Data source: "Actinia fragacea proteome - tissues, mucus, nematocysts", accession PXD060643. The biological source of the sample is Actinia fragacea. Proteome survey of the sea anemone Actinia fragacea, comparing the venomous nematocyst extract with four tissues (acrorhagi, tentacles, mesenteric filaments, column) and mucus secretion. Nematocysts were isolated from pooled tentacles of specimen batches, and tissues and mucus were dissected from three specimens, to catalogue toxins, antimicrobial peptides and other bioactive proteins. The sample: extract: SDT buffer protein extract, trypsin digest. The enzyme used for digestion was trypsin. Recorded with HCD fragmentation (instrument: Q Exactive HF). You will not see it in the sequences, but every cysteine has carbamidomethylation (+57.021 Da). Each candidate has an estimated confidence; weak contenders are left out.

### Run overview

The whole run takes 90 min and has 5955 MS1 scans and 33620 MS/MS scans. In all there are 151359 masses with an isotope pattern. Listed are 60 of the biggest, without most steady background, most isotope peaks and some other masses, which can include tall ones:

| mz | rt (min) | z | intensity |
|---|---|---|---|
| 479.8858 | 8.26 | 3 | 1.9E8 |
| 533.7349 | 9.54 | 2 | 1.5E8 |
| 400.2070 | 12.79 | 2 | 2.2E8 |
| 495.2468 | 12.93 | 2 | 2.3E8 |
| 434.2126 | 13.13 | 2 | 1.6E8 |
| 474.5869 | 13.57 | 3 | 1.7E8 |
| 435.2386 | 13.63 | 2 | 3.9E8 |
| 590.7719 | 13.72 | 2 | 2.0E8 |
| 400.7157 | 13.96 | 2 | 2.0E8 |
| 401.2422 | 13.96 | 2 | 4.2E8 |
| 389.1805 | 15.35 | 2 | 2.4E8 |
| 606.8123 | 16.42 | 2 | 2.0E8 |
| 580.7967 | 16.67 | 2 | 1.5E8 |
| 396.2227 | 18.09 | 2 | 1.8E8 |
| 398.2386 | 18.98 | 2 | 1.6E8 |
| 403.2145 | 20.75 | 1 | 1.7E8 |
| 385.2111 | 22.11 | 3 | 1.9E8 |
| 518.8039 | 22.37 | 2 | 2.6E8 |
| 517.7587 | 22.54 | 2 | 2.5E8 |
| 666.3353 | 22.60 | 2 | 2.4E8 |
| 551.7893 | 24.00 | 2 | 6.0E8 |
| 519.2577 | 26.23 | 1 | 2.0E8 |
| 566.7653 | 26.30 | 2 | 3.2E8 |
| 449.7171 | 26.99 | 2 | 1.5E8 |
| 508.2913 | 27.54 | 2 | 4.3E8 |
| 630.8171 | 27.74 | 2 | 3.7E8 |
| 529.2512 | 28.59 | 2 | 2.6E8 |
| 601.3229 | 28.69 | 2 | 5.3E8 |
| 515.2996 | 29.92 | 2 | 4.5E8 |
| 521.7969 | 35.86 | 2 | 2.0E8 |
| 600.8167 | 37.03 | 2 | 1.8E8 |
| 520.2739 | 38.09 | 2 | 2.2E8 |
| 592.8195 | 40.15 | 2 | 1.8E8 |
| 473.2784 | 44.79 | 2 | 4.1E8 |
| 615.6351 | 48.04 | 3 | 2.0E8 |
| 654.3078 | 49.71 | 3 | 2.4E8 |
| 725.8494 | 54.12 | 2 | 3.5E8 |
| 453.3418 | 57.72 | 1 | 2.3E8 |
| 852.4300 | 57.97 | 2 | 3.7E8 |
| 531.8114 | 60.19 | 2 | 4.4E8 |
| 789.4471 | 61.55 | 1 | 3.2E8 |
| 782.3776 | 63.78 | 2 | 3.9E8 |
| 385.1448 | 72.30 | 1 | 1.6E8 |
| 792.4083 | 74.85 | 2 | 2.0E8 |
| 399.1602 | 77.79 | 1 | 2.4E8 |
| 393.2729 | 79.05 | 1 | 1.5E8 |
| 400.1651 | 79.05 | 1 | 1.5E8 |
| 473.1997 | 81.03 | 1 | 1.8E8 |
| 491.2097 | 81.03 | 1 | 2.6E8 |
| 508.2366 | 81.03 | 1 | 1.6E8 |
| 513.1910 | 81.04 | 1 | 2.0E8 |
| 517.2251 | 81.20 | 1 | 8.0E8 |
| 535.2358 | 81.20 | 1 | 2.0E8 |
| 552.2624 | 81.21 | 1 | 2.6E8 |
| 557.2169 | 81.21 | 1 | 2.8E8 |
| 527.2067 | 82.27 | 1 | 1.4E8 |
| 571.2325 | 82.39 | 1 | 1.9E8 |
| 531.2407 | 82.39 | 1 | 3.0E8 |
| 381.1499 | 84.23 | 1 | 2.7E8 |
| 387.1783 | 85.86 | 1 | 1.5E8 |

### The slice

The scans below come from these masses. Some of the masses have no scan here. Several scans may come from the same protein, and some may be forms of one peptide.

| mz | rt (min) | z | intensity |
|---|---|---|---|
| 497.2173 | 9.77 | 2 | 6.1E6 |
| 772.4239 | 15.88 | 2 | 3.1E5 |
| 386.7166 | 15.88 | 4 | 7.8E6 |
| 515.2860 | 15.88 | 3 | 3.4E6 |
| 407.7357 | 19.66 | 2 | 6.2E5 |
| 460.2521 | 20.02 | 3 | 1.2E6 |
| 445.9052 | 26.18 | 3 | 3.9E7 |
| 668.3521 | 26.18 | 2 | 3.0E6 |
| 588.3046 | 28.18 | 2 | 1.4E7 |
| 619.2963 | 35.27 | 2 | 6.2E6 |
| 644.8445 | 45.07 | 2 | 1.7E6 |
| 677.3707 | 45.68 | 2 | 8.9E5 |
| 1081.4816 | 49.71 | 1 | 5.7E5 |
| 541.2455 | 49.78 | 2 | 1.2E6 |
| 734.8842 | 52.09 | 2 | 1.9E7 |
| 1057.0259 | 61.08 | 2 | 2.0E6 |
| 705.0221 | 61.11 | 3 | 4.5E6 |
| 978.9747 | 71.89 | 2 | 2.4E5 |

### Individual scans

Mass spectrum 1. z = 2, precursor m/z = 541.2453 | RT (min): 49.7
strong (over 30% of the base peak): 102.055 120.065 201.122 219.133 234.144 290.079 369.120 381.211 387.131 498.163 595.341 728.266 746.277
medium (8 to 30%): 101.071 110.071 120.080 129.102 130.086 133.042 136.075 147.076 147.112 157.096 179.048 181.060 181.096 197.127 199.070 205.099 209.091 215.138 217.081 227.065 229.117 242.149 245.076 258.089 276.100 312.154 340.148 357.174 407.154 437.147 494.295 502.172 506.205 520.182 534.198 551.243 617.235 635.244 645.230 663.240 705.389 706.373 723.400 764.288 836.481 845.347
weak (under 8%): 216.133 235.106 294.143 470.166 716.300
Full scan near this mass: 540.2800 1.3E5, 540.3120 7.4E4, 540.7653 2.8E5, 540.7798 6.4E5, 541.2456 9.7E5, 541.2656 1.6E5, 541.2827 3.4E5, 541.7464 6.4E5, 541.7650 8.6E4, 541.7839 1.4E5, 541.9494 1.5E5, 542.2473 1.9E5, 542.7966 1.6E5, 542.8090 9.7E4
Proposed peptide: EPCEFTVVT
Confidence in the match: 99%
Labelled peaks:
120.065: y(1)
219.133: y(2)
387.131: b(3)
663.240: b(5)
764.288: b(6)
201.122: y(2)-18
209.091: b(2)-18
369.120: b(3)-18
498.163: b(4)-18
645.230: b(5)-18
746.277: b(6)-18
845.347: b(7)-18
102.055: a(1)
635.244: a(5)
437.147: CEF internal
534.198: PCEF internal
120.080: Imm-F
133.042: Imm-C(cam)

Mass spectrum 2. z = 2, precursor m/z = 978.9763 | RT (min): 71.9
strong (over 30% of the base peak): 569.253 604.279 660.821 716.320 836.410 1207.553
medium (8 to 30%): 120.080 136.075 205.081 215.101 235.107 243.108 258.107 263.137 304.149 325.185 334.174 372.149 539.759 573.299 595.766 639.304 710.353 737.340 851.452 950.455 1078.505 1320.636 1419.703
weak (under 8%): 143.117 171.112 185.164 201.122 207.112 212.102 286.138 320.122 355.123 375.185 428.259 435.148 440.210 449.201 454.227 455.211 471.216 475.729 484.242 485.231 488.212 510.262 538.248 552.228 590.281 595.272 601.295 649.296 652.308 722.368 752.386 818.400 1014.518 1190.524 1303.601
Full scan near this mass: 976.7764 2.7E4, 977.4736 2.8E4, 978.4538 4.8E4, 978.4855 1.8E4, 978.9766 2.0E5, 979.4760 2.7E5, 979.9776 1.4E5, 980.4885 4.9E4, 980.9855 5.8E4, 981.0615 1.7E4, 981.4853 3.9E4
Proposed peptide: NPIDEPAVNQELVYAVDA
Confidence in the match: 99%
Labelled peaks:
205.081: y(2)
304.149: y(3)
375.185: y(4)
538.248: y(5)
212.102: b(2)
325.185: b(3)
440.210: b(4)
569.253: b(5)
737.340: b(7)
836.410: b(8)
950.455: b(9)
1078.505: b(10)
1207.553: b(11)
1320.636: b(12)
1419.703: b(13)
286.138: y(3)-18
552.228: b(5)-17
818.400: b(8)-18
1190.524: b(11)-17
1303.601: b(12)-17
334.174: VYA internal
372.149: NQE internal
449.201: YAVD internal
455.211: PIDE internal
471.216: VNQE internal
485.231: NQEL internal
510.262: PAVNQ internal
639.304: PAVNQE internal
136.075: Imm-Y

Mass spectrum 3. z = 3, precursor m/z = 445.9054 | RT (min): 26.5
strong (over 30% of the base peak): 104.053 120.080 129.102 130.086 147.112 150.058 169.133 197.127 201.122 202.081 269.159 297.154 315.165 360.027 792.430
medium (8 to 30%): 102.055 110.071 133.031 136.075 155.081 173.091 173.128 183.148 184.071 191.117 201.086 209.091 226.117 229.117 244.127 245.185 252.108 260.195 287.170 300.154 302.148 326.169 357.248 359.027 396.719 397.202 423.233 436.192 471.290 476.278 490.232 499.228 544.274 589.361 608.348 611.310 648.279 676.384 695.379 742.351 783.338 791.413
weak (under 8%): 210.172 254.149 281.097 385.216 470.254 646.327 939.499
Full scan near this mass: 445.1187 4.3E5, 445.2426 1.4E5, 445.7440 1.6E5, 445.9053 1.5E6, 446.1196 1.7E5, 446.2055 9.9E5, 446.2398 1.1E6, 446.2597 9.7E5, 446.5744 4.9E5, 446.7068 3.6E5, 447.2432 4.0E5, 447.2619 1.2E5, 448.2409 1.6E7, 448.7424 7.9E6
Proposed peptide: PVEAFPSHNPIK
Confidence in the match: 99%
Labelled peaks:
147.112: y(1)
260.195: y(2)
357.248: y(3)
471.290: y(4)
608.348: y(5)
695.379: y(6)
792.430: y(7)
396.719: y(7)^2
939.499: y(8)
470.254: y(8)^2
197.127: b(2)
326.169: b(3)
397.202: b(4)
544.274: b(5)
490.232: b(9)^2
129.102: y(1)-18
130.086: y(1)-17
611.310: y(11)-17^2
169.133: a(2)
300.154: VEA internal
436.192: PSHN internal
646.327: PSHNPI internal
102.055: Imm-E
110.071: Imm-H
120.080: Imm-F

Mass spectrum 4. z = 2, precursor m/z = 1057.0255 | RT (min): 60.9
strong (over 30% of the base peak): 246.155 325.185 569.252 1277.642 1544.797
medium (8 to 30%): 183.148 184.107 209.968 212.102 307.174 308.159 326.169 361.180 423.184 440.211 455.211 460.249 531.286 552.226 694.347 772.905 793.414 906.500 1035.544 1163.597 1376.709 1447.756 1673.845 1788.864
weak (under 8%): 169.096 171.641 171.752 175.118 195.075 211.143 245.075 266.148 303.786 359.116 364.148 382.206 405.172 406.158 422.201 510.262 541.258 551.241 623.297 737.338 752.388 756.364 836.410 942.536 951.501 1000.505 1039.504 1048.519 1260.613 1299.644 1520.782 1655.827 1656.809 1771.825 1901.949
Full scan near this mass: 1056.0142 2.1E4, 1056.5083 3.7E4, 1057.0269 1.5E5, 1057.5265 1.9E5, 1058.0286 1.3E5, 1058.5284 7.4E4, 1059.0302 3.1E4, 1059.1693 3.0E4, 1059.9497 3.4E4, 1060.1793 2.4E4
Against scan 2, this peptide measures about 156.10 Da heavier. The peaks in common include scan 2's b(2), b(3), b(4), b(5), b(7) and b(8). Shifted by that mass: scan 2's y(2) to 361.180 (y(3) here), y(3) to 460.249 (y(4) here), y(4) to 531.286 (y(5) here), y(5) to 694.347 (y(6) here).
Proposed peptide: NPIDEPAVNQELVYAVDAR
Confidence in the match: 99%
Labelled peaks:
175.118: y(1)
246.155: y(2)
361.180: y(3)
460.249: y(4)
531.286: y(5)
694.347: y(6)
793.414: y(7)
906.500: y(8)
1035.544: y(9)
1163.597: y(10)
1277.642: y(11)
1376.709: y(12)
1447.756: y(13)
1544.797: y(14)
772.905: y(14)^2
1673.845: y(15)
1788.864: y(16)
1901.949: y(17)
212.102: b(2)
325.185: b(3)
440.211: b(4)
569.252: b(5)
737.338: b(7)
836.410: b(8)
1260.613: y(11)-17
1655.827: y(15)-18
1656.809: y(15)-17
1771.825: y(16)-17
195.075: b(2)-17
307.174: b(3)-18
308.159: b(3)-17
422.201: b(4)-18
423.184: b(4)-17
551.241: b(5)-18
552.226: b(5)-17
184.107: a(2)
541.258: a(5)
1048.519: prec-17^2
169.096: PA internal
183.148: PI-28 internal
211.143: PI internal
245.075: DE internal
326.169: PID internal
382.206: PAVN internal
455.211: PIDE internal
510.262: PAVNQ internal
623.297: PIDEPA internal

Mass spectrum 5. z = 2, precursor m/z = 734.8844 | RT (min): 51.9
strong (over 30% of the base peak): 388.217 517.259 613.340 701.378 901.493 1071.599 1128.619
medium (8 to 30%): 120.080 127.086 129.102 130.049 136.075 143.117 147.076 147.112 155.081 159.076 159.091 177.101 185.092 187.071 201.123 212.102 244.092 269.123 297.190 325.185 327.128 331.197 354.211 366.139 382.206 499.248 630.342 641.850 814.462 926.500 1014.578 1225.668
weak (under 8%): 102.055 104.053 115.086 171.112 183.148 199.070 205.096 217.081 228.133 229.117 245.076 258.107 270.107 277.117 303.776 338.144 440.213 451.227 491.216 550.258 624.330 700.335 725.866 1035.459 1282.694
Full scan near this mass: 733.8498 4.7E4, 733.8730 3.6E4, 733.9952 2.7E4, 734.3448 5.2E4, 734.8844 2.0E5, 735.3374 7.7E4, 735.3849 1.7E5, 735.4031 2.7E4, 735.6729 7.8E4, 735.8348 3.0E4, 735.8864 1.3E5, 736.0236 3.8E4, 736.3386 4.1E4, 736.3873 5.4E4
Proposed peptide: DAGPGGLSLAIEGPSK
Confidence in the match: 99%
Labelled peaks:
147.112: y(1)
331.197: y(3)
388.217: y(4)
517.259: y(5)
630.342: y(6)
701.378: y(7)
814.462: y(8)
901.493: y(9)
1014.578: y(10)
1071.599: y(11)
1128.619: y(12)
1225.668: y(13)
613.340: y(13)^2
1282.694: y(14)
641.850: y(14)^2
187.071: b(2)
244.092: b(3)
129.102: y(1)-18
499.248: y(5)-18
550.258: b(7)-18
159.076: a(2)
127.086: GP-28 internal
143.117: GL-28 internal
155.081: GP internal
171.112: GL internal
185.092: PS internal
201.123: LS internal
212.102: GPG internal
228.133: GGL internal
269.123: GPGG internal
325.185: PGGL internal
102.055: Imm-E

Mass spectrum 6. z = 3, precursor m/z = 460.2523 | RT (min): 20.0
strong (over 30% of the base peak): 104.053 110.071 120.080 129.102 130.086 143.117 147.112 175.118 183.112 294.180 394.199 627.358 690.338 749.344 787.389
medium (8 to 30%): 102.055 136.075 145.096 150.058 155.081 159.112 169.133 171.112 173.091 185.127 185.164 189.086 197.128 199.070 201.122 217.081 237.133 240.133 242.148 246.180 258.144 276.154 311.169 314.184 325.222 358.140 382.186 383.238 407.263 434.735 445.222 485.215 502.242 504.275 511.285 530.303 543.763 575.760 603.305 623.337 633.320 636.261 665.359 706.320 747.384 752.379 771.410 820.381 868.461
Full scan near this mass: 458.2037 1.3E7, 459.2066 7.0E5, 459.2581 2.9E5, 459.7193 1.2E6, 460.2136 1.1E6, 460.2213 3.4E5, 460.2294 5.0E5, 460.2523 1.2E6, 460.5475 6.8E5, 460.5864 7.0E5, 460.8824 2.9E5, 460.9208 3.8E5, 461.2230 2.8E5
Proposed peptide: ADKPVPGSPFHVK
Confidence in the match: 99%
Labelled peaks:
147.112: y(1)
246.180: y(2)
383.238: y(3)
530.303: y(4)
627.358: y(5)
314.184: y(5)^2
771.410: y(7)
868.461: y(8)
434.735: y(8)^2
511.285: b(5)
665.359: b(7)
129.102: y(1)-18
130.086: y(1)-17
294.180: PVP internal
325.222: KPV internal
382.186: PFH internal
110.071: Imm-H
120.080: Imm-F

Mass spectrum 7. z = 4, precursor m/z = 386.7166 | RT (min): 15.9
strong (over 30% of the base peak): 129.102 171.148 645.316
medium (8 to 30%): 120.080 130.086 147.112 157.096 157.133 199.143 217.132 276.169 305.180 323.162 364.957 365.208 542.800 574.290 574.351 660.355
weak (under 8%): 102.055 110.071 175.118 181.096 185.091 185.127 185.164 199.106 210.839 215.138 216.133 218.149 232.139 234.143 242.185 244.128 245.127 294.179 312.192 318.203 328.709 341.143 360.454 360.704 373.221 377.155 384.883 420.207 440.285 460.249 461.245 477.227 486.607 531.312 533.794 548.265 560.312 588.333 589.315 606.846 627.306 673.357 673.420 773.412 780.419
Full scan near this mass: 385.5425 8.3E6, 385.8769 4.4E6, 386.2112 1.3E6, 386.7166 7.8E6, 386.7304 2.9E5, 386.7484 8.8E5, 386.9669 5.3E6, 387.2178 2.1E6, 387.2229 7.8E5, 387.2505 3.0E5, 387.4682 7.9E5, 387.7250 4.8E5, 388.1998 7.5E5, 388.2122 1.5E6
Proposed peptide: SPFKPTIKPAGDASK
Confidence in the match: 99%
Labelled peaks:
147.112: y(1)
234.143: y(2)
305.180: y(3)
420.207: y(4)
477.227: y(5)
548.265: y(6)
645.316: y(7)
323.162: y(7)^2
773.412: y(8)
542.800: y(11)^2
606.846: y(12)^2
364.957: y(14)^4
185.091: b(2)
460.249: b(4)
129.102: y(1)-18
130.086: y(1)-17
216.133: y(2)-18
627.306: y(7)-18
533.794: y(11)-18^2
157.096: a(2)
294.179: PTI-18 internal
312.192: PTI internal
341.143: PAGD internal
373.221: PFK internal
440.285: KPTI internal
120.080: Imm-F
365.208: y(14)^4 13C

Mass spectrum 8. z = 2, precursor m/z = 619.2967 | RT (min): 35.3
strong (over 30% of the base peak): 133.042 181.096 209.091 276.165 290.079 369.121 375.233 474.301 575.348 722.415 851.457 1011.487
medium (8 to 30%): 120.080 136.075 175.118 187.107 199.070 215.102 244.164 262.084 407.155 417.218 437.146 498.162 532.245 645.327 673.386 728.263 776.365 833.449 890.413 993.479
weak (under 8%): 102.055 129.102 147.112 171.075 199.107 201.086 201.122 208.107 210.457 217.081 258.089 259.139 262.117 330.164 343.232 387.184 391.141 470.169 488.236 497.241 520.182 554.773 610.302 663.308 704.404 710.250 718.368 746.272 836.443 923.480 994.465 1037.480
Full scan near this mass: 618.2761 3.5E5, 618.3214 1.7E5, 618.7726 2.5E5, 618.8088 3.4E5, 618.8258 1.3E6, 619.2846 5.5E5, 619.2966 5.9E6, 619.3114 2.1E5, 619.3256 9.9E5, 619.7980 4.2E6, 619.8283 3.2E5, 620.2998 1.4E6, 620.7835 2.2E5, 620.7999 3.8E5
Proposed peptide: EPCEFTVVTR
Confidence in the match: 99%
Labelled peaks:
175.118: y(1)
276.165: y(2)
375.233: y(3)
474.301: y(4)
575.348: y(5)
722.415: y(6)
851.457: y(7)
1011.487: y(8)
554.773: y(9)^2
259.139: y(2)-17
704.404: y(6)-18
833.449: y(7)-18
993.479: y(8)-18
994.465: y(8)-17
497.241: y(8)-18^2
209.091: b(2)-18
369.121: b(3)-18
498.162: b(4)-18
746.272: b(6)-18
102.055: a(1)
199.107: a(2)
201.122: TV internal
258.089: PC internal
262.084: CE-28 internal
290.079: CE internal
437.146: CEF internal
120.080: Imm-F
133.042: Imm-C(cam)
Likely interfering peptide: EAFNMIDQNR, charge 2, m/z 619.28; its peaks: b(2) 201.086, y(3) 417.218, y(4) 532.245, y(5) 645.327, y(6) 776.365, y(7) 890.413, y(8) 1037.480

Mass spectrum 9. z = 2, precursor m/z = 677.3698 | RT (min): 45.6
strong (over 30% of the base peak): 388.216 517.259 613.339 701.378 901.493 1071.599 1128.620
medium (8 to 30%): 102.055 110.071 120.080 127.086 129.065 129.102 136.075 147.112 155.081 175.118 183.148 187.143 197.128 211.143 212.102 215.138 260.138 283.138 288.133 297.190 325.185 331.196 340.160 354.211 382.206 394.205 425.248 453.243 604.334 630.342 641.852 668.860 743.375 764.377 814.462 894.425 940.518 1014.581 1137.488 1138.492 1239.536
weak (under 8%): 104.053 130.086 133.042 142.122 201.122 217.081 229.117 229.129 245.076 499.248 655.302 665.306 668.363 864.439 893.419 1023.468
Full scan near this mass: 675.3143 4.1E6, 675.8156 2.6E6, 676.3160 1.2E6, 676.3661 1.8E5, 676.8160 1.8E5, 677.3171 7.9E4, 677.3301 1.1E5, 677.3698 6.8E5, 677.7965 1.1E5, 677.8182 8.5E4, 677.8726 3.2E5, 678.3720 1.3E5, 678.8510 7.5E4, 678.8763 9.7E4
Relative to scan 5, this peptide measures about 115.03 Da lighter. Shared peaks include that scan's y(7), y(8), y(9), y(10), y(11), y(12), y(13)^2 and y(14)^2. Moved by the same mass: that scan's b(3) to 129.065 (b(2) here).
Proposed peptide: AGPGGLSLAIEGPSK
Confidence in the match: 99%
Labelled peaks:
147.112: y(1)
331.196: y(3)
388.216: y(4)
517.259: y(5)
630.342: y(6)
701.378: y(7)
814.462: y(8)
901.493: y(9)
1014.581: y(10)
1071.599: y(11)
1128.620: y(12)
613.339: y(13)^2
641.852: y(14)^2
129.065: b(2)
283.138: b(4)
340.160: b(5)
453.243: b(6)
129.102: y(1)-18
130.086: y(1)-17
499.248: y(5)-18
604.334: y(13)-18^2
425.248: a(6)
668.363: prec-18^2
668.860: prec-17^2
127.086: GP-28 internal
155.081: GP internal
201.122: LS internal
212.102: GPG internal
325.185: PGGL internal
102.055: Imm-E

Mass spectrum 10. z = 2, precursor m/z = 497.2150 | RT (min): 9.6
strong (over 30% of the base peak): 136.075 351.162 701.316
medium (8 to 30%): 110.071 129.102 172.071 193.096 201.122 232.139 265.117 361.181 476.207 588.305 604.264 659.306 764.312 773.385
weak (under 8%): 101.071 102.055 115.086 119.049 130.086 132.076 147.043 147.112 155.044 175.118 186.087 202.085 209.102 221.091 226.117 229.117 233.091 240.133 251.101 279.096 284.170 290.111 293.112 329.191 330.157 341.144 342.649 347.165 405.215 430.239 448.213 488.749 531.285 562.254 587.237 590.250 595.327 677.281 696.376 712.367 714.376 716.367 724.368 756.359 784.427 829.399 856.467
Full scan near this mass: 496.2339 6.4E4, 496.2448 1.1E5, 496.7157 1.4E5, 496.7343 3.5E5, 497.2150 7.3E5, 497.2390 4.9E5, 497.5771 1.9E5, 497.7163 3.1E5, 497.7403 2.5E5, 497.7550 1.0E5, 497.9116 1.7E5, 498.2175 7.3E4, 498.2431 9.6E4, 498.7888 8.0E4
Proposed peptide: YEPQDEGR
Confidence in the match: 99%
Labelled peaks:
175.118: y(1)
232.139: y(2)
361.181: y(3)
476.207: y(4)
604.264: y(5)
701.316: y(6)
351.162: y(6)^2
293.112: b(2)
587.237: y(5)-17
342.649: y(6)-17^2
265.117: a(2)
226.117: PQ internal
341.144: PQD internal
101.071: Imm-Q
102.055: Imm-E
136.075: Imm-Y

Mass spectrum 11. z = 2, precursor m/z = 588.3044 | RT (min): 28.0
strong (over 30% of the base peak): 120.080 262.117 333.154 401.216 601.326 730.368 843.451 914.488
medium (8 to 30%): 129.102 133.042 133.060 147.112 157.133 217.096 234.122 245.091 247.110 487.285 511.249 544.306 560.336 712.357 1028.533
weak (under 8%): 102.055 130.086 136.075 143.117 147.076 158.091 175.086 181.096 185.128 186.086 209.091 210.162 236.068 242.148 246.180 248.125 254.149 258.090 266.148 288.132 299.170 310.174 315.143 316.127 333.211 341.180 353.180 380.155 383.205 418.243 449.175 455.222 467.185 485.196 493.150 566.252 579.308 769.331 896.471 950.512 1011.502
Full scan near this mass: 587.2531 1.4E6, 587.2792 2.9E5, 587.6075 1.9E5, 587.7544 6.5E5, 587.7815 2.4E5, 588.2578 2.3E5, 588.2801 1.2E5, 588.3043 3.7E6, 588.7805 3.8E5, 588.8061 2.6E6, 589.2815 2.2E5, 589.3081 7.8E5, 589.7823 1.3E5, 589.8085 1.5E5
Proposed peptide: FNAIEGGPGSVK
Confidence in the match: 99%
Labelled peaks:
147.112: y(1)
246.180: y(2)
333.211: y(3)
487.285: y(5)
544.306: y(6)
601.326: y(7)
730.368: y(8)
843.451: y(9)
914.488: y(10)
1028.533: y(11)
262.117: b(2)
333.154: b(3)
129.102: y(1)-18
130.086: y(1)-17
712.357: y(8)-18
896.471: y(10)-18
245.091: b(2)-17
315.143: b(3)-18
316.127: b(3)-17
234.122: a(2)
157.133: AI-28 internal
158.091: NA-28 internal
185.128: AI internal
186.086: NA internal
299.170: NAI internal
341.180: PGSV internal
102.055: Imm-E
120.080: Imm-F

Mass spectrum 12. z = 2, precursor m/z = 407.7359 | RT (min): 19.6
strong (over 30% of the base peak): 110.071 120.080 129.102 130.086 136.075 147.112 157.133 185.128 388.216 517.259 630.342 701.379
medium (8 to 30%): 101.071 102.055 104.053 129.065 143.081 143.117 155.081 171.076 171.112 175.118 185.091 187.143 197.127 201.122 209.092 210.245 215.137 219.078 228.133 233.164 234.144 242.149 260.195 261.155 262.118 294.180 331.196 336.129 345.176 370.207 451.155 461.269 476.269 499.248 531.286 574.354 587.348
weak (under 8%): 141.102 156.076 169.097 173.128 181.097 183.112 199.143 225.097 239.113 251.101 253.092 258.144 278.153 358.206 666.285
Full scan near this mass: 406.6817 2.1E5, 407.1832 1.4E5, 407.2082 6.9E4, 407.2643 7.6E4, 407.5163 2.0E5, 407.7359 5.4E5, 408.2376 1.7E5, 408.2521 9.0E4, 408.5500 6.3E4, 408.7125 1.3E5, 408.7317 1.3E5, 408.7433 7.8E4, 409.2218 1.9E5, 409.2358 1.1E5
Against scan 9, this peptide measures about 539.27 Da lighter. The peaks in common include that scan's y(1), y(3), y(4), y(5), y(6) and y(7).
Proposed peptide: LAIEGPSK
Confidence in the match: 99%
Labelled peaks:
147.112: y(1)
234.144: y(2)
331.196: y(3)
388.216: y(4)
517.259: y(5)
630.342: y(6)
701.379: y(7)
185.128: b(2)
129.102: y(1)-18
130.086: y(1)-17
370.207: y(4)-18
499.248: y(5)-18
157.133: a(2)
155.081: GP internal
185.091: PS internal
102.055: Imm-E

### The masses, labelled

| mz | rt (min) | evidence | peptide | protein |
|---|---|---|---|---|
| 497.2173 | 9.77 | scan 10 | YEPQDEGR | Filamin-A-like (A0A6P8IWE9) |
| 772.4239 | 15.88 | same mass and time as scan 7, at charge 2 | SPFKPTIKPAGDASK | Filamin-A-like (A0A6P8IWE9) |
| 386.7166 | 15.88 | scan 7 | SPFKPTIKPAGDASK | Filamin-A-like (A0A6P8IWE9) |
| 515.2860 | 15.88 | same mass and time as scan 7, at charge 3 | SPFKPTIKPAGDASK | Filamin-A-like (A0A6P8IWE9) |
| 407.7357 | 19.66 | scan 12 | LAIEGPSK | Filamin-A-like (A0A6P8IWE9) |
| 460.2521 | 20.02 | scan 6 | ADKPVPGSPFHVK | Filamin-A-like (A0A6P8IWE9) |
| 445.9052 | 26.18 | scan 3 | PVEAFPSHNPIK | Filamin-A-like (A0A6P8IWE9) |
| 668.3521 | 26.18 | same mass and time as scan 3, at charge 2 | PVEAFPSHNPIK | Filamin-A-like (A0A6P8IWE9) |
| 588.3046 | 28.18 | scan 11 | FNAIEGGPGSVK | Filamin-A-like (A0A6P8IWE9) |
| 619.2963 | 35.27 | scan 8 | EPCEFTVVTR | Filamin-A-like (A0A6P8IWE9) |
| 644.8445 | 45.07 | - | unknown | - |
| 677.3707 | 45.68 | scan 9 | AGPGGLSLAIEGPSK | Filamin-A-like (A0A6P8IWE9) |
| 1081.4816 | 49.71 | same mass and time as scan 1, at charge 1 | EPCEFTVVT | Filamin-A-like (A0A6P8IWE9) |
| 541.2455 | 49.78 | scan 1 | EPCEFTVVT | Filamin-A-like (A0A6P8IWE9) |
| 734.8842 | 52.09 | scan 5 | DAGPGGLSLAIEGPSK | Filamin-A-like (A0A6P8IWE9) |
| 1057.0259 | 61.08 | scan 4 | NPIDEPAVNQELVYAVDAR | Filamin-A-like (A0A6P8IWE9) |
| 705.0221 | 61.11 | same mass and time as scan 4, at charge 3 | NPIDEPAVNQELVYAVDAR | Filamin-A-like (A0A6P8IWE9) |
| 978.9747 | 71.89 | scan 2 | NPIDEPAVNQELVYAVDA | Filamin-A-like (A0A6P8IWE9) |

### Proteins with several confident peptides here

- Scans 1, 2, 3, 4, 5, 6, 7, 8, 9, 10, 11 and 12: 12 peptides of Filamin-A-like (LOC116305872, A0A6P8IWE9, Actinia tenebrosa). These scans cover residues 1409-1423, 1483-1490, 1498-1510, 1526-1556, 1609-1620 and 1633-1658 of its 2923 residues.